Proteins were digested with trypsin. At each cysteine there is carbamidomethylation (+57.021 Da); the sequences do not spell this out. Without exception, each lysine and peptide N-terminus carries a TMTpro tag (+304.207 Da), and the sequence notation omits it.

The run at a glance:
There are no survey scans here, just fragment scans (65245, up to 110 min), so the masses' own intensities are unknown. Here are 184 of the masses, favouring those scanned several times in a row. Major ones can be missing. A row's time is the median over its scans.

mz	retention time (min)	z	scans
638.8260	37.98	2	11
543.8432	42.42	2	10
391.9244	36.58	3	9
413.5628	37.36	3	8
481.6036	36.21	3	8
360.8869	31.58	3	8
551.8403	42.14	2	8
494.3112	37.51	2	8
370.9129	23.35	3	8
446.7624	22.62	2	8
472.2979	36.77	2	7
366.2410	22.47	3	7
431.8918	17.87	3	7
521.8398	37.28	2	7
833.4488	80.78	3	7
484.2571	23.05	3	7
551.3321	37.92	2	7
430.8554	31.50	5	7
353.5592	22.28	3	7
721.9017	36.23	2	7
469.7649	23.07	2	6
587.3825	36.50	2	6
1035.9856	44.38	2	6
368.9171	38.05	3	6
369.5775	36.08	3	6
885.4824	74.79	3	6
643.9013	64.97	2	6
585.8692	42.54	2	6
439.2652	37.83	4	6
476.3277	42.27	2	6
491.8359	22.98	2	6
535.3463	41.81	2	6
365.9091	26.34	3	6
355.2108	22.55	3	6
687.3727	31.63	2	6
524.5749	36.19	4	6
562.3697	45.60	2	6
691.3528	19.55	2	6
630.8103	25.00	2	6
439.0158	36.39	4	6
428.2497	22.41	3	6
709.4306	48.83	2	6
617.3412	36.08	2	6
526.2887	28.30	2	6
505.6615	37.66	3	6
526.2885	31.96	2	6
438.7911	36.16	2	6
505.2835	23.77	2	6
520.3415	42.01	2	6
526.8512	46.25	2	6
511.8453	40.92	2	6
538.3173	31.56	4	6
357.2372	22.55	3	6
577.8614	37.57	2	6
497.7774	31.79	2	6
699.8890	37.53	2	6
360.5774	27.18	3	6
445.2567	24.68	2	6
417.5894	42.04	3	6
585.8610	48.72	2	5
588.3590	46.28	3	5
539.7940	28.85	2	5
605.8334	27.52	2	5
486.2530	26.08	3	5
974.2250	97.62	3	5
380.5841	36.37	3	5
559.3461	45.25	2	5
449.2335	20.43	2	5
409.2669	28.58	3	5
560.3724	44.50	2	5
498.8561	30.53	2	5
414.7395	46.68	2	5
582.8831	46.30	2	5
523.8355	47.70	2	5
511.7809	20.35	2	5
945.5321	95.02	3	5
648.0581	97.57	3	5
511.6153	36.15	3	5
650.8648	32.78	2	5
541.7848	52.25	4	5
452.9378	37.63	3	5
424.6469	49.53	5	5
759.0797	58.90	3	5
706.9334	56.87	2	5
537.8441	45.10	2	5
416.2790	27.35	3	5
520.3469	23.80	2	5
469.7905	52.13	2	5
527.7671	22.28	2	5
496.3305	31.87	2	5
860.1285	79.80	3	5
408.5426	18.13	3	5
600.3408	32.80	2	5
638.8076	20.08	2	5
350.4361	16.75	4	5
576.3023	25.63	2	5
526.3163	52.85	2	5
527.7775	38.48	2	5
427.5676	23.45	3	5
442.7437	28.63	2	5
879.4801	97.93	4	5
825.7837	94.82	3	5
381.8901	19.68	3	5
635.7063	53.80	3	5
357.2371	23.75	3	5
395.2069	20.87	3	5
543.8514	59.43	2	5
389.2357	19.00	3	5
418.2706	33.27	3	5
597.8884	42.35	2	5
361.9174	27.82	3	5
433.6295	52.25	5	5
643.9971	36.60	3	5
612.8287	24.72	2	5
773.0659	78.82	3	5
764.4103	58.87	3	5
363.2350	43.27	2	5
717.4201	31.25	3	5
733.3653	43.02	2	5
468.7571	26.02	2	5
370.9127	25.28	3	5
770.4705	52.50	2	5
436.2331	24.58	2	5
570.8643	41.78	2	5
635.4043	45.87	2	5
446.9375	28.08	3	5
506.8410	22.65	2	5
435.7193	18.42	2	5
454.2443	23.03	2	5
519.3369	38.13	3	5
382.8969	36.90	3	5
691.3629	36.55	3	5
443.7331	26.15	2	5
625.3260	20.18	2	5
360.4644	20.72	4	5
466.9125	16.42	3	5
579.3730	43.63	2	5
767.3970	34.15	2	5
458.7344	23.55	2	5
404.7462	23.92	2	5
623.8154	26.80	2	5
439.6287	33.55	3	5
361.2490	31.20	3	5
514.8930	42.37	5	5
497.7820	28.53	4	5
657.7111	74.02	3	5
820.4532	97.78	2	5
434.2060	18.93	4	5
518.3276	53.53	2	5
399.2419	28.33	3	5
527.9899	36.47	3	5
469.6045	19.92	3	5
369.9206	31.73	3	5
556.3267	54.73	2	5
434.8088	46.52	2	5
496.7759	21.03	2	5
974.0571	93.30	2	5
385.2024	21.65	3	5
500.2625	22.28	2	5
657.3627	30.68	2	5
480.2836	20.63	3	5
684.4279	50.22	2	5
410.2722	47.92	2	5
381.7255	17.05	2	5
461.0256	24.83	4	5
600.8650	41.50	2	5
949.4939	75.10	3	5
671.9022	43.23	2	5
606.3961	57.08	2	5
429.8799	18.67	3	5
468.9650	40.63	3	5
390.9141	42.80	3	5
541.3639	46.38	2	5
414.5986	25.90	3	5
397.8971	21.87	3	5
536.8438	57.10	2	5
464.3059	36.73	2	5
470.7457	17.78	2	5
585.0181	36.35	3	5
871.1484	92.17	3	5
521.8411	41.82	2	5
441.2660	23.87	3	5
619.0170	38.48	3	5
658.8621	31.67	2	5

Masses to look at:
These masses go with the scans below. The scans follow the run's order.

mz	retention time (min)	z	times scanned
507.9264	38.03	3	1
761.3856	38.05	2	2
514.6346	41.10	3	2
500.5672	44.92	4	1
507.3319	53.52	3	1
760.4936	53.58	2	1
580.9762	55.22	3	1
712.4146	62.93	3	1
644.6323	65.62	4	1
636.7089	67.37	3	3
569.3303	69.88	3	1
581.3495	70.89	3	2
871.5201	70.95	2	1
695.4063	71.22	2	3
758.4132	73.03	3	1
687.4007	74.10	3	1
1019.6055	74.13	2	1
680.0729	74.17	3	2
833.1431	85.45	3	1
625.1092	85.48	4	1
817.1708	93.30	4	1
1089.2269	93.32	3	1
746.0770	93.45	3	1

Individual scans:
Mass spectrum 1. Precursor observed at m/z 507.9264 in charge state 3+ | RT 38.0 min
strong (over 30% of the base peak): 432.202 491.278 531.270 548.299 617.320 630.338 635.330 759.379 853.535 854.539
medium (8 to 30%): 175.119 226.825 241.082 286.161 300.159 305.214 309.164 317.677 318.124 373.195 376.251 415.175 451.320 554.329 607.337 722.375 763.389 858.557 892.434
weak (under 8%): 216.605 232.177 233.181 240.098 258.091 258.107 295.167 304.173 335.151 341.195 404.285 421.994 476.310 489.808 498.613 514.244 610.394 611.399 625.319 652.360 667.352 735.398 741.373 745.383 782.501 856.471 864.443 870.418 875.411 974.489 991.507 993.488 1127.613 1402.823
Best candidate: ADGSQEVVPCR, probability 99%
Identified fragments:
432.202 y3
531.270 y4
630.338 y5
548.299 b3
617.320 b4-H2O
635.330 b4
759.379 y6
491.278 b2
415.175 y3-NH3
892.434 b6
763.389 b5
376.251 b1
175.119 y1
305.214 tag ion
607.337 a4
318.124 y2-NH3
741.373 y6-H2O
335.151 y2
258.091 int(PC)
216.605 y3++
864.443 a6
870.418 y7-NH3
240.098 int(QE-H2O)
745.383 b5-H2O
258.107 int(QE)
514.244 y4-NH3
875.411 b6-NH3
991.507 b7
735.398 a5

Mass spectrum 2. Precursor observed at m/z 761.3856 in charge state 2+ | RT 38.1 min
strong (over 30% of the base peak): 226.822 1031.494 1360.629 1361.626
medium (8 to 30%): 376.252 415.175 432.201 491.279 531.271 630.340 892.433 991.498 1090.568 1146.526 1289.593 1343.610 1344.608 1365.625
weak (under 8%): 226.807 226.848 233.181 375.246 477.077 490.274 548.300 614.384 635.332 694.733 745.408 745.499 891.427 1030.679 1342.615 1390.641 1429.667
Same neutral mass as scan 1, at another charge and at about the same time. Shared peaks include that scan's b2, b3, b4, b6, b7, y3, y4 and y5.
Best candidate: ADGSQEVVPCR, probability 99%
Identified fragments:
1031.494 y9
415.175 y3-NH3
892.433 b6
432.201 y3
491.279 b2
991.498 b7
1146.526 y10
630.340 y5
1090.568 b8
376.252 b1
531.271 y4
548.300 b3
635.332 b4

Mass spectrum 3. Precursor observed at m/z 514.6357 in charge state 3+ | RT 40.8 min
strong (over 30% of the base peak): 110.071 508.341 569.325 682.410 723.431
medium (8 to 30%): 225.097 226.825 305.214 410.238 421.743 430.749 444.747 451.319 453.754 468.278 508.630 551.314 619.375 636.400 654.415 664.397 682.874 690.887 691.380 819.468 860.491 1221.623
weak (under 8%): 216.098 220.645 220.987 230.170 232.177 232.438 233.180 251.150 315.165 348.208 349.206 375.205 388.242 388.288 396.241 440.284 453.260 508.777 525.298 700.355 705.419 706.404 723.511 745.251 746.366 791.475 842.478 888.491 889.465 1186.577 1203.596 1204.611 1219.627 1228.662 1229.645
Best candidate: YTLHSQGK, probability 99%
Identified fragments:
682.410 b3
110.071 imm(H)
569.325 b2
508.341 y2
723.431 y4
636.400 y3
468.278 b1
654.415 a3
410.238 b4++
430.749 y5++
664.397 b3-H2O
453.754 b5++
451.319 y1
551.314 b2-H2O
619.375 y3-NH3
444.747 b5-H2O++
421.743 y5-H2O++
819.468 b4
860.491 y5
508.630 prec-H2O+++
305.214 tag ion
225.097 int(HS)
440.284 a1
791.475 a4
508.777 b6-H2O++
842.478 y5-H2O
705.419 y4-H2O
706.404 y4-NH3
888.491 b5-H2O
251.150 int(LH)
216.098 int(SQ)

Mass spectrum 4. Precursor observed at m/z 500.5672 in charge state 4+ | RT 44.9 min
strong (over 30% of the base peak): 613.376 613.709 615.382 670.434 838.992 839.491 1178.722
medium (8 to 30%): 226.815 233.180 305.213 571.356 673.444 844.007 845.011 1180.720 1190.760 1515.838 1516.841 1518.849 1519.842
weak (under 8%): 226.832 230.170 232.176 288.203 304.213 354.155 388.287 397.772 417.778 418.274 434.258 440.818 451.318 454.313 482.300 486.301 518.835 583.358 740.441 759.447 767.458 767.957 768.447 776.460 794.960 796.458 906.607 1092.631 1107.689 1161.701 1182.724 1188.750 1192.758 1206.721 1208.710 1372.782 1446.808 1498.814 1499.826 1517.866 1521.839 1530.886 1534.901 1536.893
Best candidate: GKIEENKLR, probability 90%
Identified fragments:
305.213 tag ion
571.356 b7+++
482.300 y5++
454.313 b3++
518.835 b4++
397.772 b2++
583.358 b5++
417.778 y4++
1092.631 y6
288.203 y2

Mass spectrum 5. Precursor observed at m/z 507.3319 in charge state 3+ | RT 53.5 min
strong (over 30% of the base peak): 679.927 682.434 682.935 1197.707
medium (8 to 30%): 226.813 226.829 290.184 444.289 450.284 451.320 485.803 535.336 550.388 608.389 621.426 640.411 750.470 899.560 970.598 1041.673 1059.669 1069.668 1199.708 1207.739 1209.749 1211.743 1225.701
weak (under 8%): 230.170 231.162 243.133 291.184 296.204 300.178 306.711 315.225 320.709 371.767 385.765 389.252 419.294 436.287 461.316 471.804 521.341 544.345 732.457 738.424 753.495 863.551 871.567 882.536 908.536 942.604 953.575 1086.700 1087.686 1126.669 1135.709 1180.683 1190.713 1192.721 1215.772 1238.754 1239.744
Best candidate: RPVLEAVK, probability 99%
Identified fragments:
451.320 y1
1041.673 y7-H2O
450.284 b5++
621.426 y3
640.411 b3-NH3
485.803 b6++
1069.668 b7
535.336 b7++
899.560 b5
970.598 b6
550.388 y2
750.470 y4
1059.669 y7
953.575 b6-NH3
521.341 y7-H2O++
753.495 b4-NH3
863.551 y5
882.536 b5-NH3
461.316 b1
320.709 b3-NH3++
942.604 a6
231.162 b1++
871.567 a5
385.765 b4++
732.457 y4-H2O

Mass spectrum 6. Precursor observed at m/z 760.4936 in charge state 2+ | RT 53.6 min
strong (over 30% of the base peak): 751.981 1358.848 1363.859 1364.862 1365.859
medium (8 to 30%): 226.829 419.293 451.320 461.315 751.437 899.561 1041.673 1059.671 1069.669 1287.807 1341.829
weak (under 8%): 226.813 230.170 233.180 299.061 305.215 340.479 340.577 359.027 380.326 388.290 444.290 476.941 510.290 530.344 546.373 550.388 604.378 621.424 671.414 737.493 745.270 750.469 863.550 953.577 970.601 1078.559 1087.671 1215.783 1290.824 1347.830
The same neutral mass as scan 5, in a different charge state and at about the same time. Shared peaks include that scan's b6, b7, y1, y2, y3, y4, y5 and y7.
Best candidate: RPVLEAVK, probability 99%
Identified fragments:
751.981 prec-NH3++
461.315 b1
451.320 y1
1059.671 y7
899.561 b5
1069.669 b7
1041.673 a7
621.424 y3
305.215 tag ion
970.601 b6
550.388 y2
750.469 y4
863.550 y5
953.577 b6-NH3
510.290 int(PVLEA)
530.344 y7++

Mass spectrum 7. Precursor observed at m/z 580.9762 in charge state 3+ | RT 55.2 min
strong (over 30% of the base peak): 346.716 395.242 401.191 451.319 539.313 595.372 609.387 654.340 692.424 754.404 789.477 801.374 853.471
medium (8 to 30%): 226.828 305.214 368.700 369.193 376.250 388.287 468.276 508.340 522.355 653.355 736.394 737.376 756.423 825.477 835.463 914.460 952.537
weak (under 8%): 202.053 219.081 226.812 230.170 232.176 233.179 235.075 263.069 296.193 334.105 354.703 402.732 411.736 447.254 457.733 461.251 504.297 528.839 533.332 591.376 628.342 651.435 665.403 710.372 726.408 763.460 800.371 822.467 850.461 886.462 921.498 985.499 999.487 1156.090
Best candidate: YADM[+15.9949]LAM[+15.9949]SAK, probability 99%
Identified fragments:
801.374 b4
654.340 b3
451.319 y1
609.387 y3
539.313 b2
522.355 y2
468.276 b1
737.376 b4-CH4SO
756.423 y4
305.214 tag ion
914.460 b5
763.460 y5-CH4SO
334.105 int(ADM[+15.9949])
591.376 y3-H2O
850.461 b5-CH4SO
985.499 b6
921.498 b6-CH4SO
886.462 a5
296.193 y3-H2O++
Looks chimeric with: AYNTVVPPSGK (3+, m/z 581.01): y2 508.340, y3 595.372, b3 653.355, y4 692.424, b4 754.404, y5 789.477, b5 853.471, b6 952.537

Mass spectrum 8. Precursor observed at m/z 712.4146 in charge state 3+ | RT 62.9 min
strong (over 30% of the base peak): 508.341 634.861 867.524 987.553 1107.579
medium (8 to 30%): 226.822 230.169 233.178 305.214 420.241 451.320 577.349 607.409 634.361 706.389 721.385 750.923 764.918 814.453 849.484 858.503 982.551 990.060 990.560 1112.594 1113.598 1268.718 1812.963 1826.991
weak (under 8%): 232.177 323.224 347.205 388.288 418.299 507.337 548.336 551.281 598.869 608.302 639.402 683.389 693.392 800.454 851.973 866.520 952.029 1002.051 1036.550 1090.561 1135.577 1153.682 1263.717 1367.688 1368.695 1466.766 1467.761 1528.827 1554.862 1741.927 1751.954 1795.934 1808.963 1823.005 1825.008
Best candidate: DMGLKDPYVGK, probability 99%
Identified fragments:
634.861 b6++
867.524 y5
508.341 y2
420.241 b1
607.409 y3
1268.718 b6
764.918 b8++
451.320 y1
305.214 tag ion
858.503 y10++
577.349 b5++
982.551 y6
721.385 b4
814.453 b9++
608.302 b3
551.281 b2
693.392 a4
548.336 int(KD)
1528.827 b8
1153.682 b5
683.389 b7++

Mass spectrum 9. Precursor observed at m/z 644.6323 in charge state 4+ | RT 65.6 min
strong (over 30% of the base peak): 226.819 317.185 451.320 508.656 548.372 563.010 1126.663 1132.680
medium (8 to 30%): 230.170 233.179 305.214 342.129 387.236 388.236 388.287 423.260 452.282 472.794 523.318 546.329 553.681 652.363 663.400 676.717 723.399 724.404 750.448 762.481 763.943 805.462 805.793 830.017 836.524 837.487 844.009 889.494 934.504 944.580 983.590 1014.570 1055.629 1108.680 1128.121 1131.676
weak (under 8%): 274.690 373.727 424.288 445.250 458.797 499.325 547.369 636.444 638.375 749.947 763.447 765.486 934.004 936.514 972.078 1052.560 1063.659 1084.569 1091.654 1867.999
Best candidate: RGDIVVFKYPEDPK, probability 99%
Identified fragments:
548.372 y2
508.656 b8+++
317.185 b3++
563.010 b9+++
451.320 y1
889.494 y5
1014.570 b12++
676.717 b12+++
762.481 b8++
305.214 tag ion
423.260 b5++
844.009 b9++
472.794 b6++
944.580 b6
546.329 b7++
663.400 y3
342.129 int(PED)
1091.654 b7
445.250 y5++
638.375 b11+++
373.727 b4++
274.690 y2++
1052.560 y6
1063.659 a7
972.078 y11++

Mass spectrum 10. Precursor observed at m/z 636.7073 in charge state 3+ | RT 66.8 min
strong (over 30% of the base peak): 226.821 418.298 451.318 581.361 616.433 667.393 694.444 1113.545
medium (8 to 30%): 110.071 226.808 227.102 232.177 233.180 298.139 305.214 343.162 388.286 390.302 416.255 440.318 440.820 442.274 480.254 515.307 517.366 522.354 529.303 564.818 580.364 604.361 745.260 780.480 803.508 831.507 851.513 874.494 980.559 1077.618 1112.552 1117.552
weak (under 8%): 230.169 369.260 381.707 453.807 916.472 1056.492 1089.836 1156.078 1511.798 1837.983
Best candidate: LYLHPEALSEK, probability 99%
Identified fragments:
694.444 b3
451.318 y1
667.393 y3
581.361 b2
418.298 b1
110.071 imm(H)
831.507 b4
305.214 tag ion
298.139 int(PEA)
780.480 y4
227.102 int(PE)
529.303 b6++
416.255 b4++
851.513 y5
564.818 b7++
980.559 y6
803.508 a4
580.364 y2
390.302 a1
1077.618 y7

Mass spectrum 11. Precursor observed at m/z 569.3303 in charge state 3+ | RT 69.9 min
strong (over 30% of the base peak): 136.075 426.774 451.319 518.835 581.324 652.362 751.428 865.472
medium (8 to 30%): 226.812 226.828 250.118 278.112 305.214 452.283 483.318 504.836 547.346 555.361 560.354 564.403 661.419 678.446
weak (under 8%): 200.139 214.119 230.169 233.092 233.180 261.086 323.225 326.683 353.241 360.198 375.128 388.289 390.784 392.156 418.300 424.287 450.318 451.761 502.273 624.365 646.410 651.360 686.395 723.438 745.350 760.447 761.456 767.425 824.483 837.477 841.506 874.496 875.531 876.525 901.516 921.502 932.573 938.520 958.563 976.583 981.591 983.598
Best candidate: FEAVNYNLK, probability 99%
Identified fragments:
652.362 b3
451.319 y1
581.324 b2
865.472 b5
751.428 b4
136.075 imm(Y)
564.403 y2
678.446 y3
452.283 b1
661.419 y3-NH3
305.214 tag ion
278.112 int(NY)
250.118 int(NY-CO)
624.365 a3
723.438 a4
837.477 a5
841.506 y4
824.483 y4-NH3
214.119 int(VN)
424.287 a1
938.520 y5-NH3
392.156 int(NYN)
Looks chimeric with: IIDNASVAIAAANR (3+, m/z 568.33): y3 360.198, y5 502.273, b3 646.410, y7 686.395, b4 760.447

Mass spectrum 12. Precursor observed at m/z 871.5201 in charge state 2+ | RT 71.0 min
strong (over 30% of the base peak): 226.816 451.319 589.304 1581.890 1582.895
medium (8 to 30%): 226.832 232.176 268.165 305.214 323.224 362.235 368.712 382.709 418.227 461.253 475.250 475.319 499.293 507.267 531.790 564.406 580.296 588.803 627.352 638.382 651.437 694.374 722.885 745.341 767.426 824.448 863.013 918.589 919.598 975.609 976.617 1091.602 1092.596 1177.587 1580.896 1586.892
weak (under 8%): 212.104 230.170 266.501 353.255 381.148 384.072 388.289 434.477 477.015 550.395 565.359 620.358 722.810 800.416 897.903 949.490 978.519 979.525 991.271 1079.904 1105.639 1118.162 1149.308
Best candidate: GIYEGPGISIK, probability 99%
Identified fragments:
451.319 y1
475.319 b2
305.214 tag ion
362.235 b1
767.426 b4
651.437 y3
638.382 b3
824.448 b5
975.609 y7
918.589 y6
564.406 y2
1092.596 b8 isotope
863.013 prec-NH3++
1091.602 b8
979.525 b7 isotope
978.519 b7

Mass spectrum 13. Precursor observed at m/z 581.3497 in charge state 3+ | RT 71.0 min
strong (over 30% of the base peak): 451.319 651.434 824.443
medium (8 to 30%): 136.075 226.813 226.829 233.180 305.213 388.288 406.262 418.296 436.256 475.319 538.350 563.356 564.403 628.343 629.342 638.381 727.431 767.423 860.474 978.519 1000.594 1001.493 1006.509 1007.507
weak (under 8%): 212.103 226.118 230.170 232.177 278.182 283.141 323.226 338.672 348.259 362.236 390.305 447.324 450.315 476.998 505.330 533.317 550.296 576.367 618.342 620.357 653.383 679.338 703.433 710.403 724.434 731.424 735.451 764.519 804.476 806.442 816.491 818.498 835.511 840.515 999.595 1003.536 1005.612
Same neutral mass as scan 12, in a different charge state and at about the same time. Shared peaks include scan 12's b2, b3, b4, b5, b7, y1, y2 and y3.
Best candidate: GIYEGPGISIK, probability 99%
Identified fragments:
451.319 y1
651.434 y3
824.443 b5
136.075 imm(Y)
475.319 b2
767.423 b4
638.381 b3
305.213 tag ion
564.403 y2
978.519 b7
447.324 a2
362.236 b1
212.103 int(GPG)
764.519 y4
806.442 b5-H2O

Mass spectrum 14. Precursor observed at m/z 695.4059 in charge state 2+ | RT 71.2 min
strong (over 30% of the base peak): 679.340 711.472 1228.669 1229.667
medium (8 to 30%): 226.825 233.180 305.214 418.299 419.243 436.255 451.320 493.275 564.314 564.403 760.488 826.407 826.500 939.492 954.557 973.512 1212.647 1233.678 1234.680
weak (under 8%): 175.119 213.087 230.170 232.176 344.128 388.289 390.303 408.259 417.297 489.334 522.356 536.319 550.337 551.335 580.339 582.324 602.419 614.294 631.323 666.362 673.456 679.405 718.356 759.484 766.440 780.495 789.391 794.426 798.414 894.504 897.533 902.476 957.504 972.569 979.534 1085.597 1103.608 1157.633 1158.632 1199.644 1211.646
Best candidate: MGAN[+0.9840]FLK, probability 99%
Identified fragments:
679.340 b4
711.472 y3
451.320 y1
436.255 b1
826.500 y4
826.407 b5
305.214 tag ion
564.403 y2
954.557 y6
564.314 b3
939.492 b6
493.275 b2
536.319 a3
408.259 a1
897.533 y5
798.414 a5

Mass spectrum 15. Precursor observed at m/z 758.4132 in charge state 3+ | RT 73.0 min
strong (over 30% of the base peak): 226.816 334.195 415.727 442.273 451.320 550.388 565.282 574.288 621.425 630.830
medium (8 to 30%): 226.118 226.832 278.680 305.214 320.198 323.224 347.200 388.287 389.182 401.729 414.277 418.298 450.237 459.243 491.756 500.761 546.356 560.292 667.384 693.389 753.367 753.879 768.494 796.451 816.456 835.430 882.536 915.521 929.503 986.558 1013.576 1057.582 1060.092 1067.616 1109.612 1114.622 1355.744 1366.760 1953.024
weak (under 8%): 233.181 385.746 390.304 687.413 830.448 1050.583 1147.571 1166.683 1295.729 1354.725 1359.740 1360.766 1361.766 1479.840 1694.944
Best candidate: HPQYSTELMNFAVK, probability 99%
Identified fragments:
442.273 b1
574.288 b7++
451.320 y1
550.388 y2
565.282 b7-H2O++
621.425 y3
334.195 b3++
630.830 b8++
415.727 b4++
500.761 b6-H2O++
414.277 a1
459.243 b5++
882.536 y5
305.214 tag ion
667.384 b3
768.494 y4
450.237 b5-H2O++
753.367 b10++
1013.576 y6
226.118 int(PQ)
389.182 int(PQY)
1147.571 b7
830.448 b4
Looks chimeric with: IYNTLAEVPAEYRK (3+, m/z 759.10): b4 796.451, y6 1067.616, b7 1109.612, y7 1166.683, y8 1295.729, y9 1366.760, y10 1479.840, y12 1694.944

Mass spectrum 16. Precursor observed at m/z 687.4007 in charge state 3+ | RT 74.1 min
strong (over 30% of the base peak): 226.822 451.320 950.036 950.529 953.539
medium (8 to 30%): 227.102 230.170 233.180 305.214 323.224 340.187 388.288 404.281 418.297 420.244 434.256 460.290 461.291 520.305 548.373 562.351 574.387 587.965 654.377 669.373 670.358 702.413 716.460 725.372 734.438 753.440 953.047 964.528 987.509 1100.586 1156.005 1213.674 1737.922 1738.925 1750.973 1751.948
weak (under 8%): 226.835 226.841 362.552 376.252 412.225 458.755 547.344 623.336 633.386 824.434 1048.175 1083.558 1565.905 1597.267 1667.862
Best candidate: SQITIILPDNSTK with a sodium ion in place of a proton (+21.982 Da) (unlocalised), probability 40%
Identified fragments:
451.320 y1
305.214 tag ion
987.509 y6
753.440 y4
520.305 b2
1100.586 y7
1213.674 y8
734.438 b4
1083.558 y7-NH3
633.386 b3

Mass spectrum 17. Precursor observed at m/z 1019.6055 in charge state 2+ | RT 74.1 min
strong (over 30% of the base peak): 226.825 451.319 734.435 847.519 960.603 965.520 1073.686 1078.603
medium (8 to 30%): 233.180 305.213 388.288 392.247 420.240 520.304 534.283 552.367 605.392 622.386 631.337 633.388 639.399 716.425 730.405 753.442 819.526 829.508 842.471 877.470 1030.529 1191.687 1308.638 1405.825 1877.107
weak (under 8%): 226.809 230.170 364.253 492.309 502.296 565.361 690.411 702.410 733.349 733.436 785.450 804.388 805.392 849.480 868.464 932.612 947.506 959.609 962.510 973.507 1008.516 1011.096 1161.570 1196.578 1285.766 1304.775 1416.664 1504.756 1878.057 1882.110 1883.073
Best candidate: SQITIILPDNSTK, probability 99%
Identified fragments:
965.520 y6
960.603 b6
847.519 b5
1073.686 b7
734.435 b4
1078.603 y7
451.319 y1
633.388 b3
753.442 y4
520.304 b2
1191.687 y8
829.508 b5-H2O
392.247 b1
639.399 y3
1405.825 y10
552.367 y2
605.392 a3
305.213 tag ion
716.425 b4-H2O
819.526 a5
932.612 a6
1011.096 prec-NH3++
1304.775 y9
502.296 b2-H2O
1285.766 b9
492.309 a2
868.464 y5
947.506 y6-H2O
364.253 a1
Looks chimeric with: DNPVFMGMGYGNK (2+, m/z 1019.52): b2 534.283, y2 565.361, y3 622.386, b3 631.337, b4 730.405, y4 785.450, y5 842.471, b5 877.470, y6 973.507, b6 1008.516, y7 1030.529, y8 1161.570, b8 1196.578, y9 1308.638, b10 1416.664, y11 1504.756

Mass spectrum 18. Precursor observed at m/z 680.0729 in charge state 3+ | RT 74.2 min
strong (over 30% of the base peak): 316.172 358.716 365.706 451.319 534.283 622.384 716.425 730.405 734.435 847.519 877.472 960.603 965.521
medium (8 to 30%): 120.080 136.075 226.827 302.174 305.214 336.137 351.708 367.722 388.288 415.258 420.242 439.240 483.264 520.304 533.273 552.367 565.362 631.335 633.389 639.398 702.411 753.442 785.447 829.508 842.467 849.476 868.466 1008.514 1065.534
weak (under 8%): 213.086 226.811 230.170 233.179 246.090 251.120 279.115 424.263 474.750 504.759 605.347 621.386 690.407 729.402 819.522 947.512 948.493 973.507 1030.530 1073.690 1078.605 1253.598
The same neutral mass as scan 17, at another charge and at about the same time. The peaks in common include scan 17's b7, y1, y2, y3, y4, y5, y6 and y7.
Best candidate: SQITIILPDNSTK, probability 99%
Identified fragments:
847.519 b5
965.521 y6
734.435 b4
451.319 y1
716.425 b4-H2O
960.603 b6
483.264 y6++
633.389 b3
520.304 b2
552.367 y2
753.442 y4
829.508 b5-H2O
639.398 y3
868.466 y5
305.214 tag ion
474.750 y6-NH3++
213.086 int(PD)
819.522 a5
1073.690 b7
948.493 y6-NH3
1078.605 y7
947.512 y6-H2O
621.386 y3-H2O
Looks chimeric with: DNPVFMGMGYGNK (3+, m/z 680.02): b2 534.283, y2 565.362, y3 622.384, b3 631.335, b4 730.405, y4 785.447, y5 842.467, b5 877.472, y6 973.507, b6 1008.514, y7 1030.530, b7 1065.534, b9 1253.598

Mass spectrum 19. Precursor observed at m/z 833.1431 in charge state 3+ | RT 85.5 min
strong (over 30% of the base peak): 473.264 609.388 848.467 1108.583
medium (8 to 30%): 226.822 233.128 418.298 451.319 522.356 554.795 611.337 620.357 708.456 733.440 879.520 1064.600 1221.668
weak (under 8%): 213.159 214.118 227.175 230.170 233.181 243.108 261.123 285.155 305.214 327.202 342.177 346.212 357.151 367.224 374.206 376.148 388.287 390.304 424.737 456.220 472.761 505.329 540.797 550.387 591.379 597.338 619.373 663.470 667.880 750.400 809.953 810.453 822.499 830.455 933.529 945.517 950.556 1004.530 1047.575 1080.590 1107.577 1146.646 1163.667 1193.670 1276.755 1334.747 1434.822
Best candidate: ISDIDPYIIVNAGNVSAK, probability 99%
Identified fragments:
848.467 b5
609.388 y3
1108.583 b7
451.319 y1
522.356 y2
879.520 y6
1221.668 b8
620.357 b3
733.440 b4
708.456 y4
233.128 int(PY-CO)
1064.600 y8
418.298 b1
950.556 y7
261.123 int(PY)
822.499 y5
945.517 b6
1334.747 b9
374.206 int(PYI)
305.214 tag ion
1047.575 y8-NH3
1080.590 a7
830.455 b5-H2O
1163.667 y9
214.118 int(VN)
505.329 b2
327.202 int(IVN)
357.151 int(NAGN)
1193.670 a8
342.177 int(VNAG)
243.108 int(NAG)
390.304 a1
591.379 y3-H2O
1146.646 y9-NH3
227.175 int(II)
213.159 int(IV)
376.148 int(DPY)
285.155 int(VNA)
1276.755 y10
933.529 y7-NH3

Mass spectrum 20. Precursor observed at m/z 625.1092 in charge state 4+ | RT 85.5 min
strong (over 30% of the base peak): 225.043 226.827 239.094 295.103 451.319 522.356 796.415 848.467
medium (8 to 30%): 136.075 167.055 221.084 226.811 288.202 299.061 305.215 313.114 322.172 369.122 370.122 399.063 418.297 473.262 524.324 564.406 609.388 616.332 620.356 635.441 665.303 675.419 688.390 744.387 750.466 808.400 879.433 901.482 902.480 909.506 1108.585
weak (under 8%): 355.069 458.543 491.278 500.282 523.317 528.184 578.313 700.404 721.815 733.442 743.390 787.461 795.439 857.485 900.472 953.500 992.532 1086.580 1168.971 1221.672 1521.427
The same neutral mass as scan 19, at another charge and at about the same time. The peaks in common include scan 19's b3, b4, b5, b7, b8, y1, y2 and y3.
Best candidate: ISDIDPYIIVNAGNVSAK, probability 99%
Identified fragments:
451.319 y1
522.356 y2
848.467 b5
609.388 y3
620.356 b3
418.297 b1
305.215 tag ion
136.075 imm(Y)
1108.585 b7
1221.672 b8
700.404 int(PYIIVN)
733.442 b4

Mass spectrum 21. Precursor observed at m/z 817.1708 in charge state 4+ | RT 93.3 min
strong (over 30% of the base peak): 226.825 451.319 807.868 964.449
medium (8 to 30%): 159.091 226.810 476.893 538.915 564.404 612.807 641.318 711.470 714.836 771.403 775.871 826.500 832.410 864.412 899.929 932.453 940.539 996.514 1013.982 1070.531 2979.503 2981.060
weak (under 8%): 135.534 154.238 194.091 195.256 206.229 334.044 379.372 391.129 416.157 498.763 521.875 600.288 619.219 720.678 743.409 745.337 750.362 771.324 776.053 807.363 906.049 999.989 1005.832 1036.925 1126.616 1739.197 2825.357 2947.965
Best candidate: ANSGHPGAPMGM[+15.9949]ADIAEVLWNDFLK, probability 98%
Identified fragments:
807.868 b14++
964.449 b17++
451.319 y1
564.404 y2
771.403 b5
864.412 b15++
711.470 y3
1013.982 b18++
899.929 b16++
159.091 imm(W)
826.500 y4
612.807 b10++
996.514 b8
714.836 b12++
641.318 b11++
940.539 y5
1070.531 b19++
1126.616 y6
498.763 b8++
619.219 int(PMGM[+15.9949]AD)
416.157 int(WND)
743.409 a5
391.129 int(GM[+15.9949]AD)

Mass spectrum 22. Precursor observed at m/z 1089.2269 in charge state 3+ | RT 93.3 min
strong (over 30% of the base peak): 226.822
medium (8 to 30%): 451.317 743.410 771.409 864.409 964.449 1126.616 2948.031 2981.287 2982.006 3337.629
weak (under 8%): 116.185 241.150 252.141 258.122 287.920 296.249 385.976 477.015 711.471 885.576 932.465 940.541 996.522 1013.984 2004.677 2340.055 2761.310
Best candidate: ANSGHPGAPMGM[+15.9949]ADIAEVLWNDFLK, probability 45%; alternatively ANSGHPGAPM[+15.9949]GMADIAEVLWNDFLK, probability 45%
Identified fragments, assuming the first:
771.409 b5
743.410 a5
964.449 b17++
451.317 y1
864.409 b15++
1126.616 y6
996.522 b8
940.541 y5
711.471 y3
1013.984 b18++

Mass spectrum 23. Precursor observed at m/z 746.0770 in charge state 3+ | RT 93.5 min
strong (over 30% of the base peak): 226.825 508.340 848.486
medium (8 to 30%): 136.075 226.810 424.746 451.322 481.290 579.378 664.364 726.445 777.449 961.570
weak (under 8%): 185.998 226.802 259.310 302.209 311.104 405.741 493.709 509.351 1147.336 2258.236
Best candidate: LMDLAIAEGEYFAGK, probability 99%
Identified fragments:
848.486 b5
508.340 y2
579.378 y3
777.449 b4
664.364 b3
726.445 y4
451.322 y1
961.570 b6
136.075 imm(Y)

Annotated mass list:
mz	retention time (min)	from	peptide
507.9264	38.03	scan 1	ADGSQEVVPCR
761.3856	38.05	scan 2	ADGSQEVVPCR
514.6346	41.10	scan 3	YTLHSQGK
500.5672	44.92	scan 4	GKIEENKLR
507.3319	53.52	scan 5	RPVLEAVK
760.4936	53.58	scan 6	RPVLEAVK
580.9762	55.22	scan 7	YADM[+15.9949]LAM[+15.9949]SAK
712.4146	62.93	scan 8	DMGLKDPYVGK
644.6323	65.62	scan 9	RGDIVVFKYPEDPK
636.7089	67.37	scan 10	LYLHPEALSEK
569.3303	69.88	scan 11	FEAVNYNLK
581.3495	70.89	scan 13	GIYEGPGISIK
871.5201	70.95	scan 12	GIYEGPGISIK
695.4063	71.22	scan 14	MGAN[+0.9840]FLK
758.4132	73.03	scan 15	HPQYSTELMNFAVK
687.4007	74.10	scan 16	SQITIILPDNSTK plus a sodium ion in place of a proton (+21.982 Da), site not determined (only a guess)
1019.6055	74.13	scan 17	SQITIILPDNSTK
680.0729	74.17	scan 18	SQITIILPDNSTK
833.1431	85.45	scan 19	ISDIDPYIIVNAGNVSAK
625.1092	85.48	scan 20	ISDIDPYIIVNAGNVSAK
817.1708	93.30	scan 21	ANSGHPGAPMGM[+15.9949]ADIAEVLWNDFLK
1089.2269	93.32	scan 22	ANSGHPGAPMGM[+15.9949]ADIAEVLWNDFLK (site uncertain)
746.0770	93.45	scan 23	LMDLAIAEGEYFAGK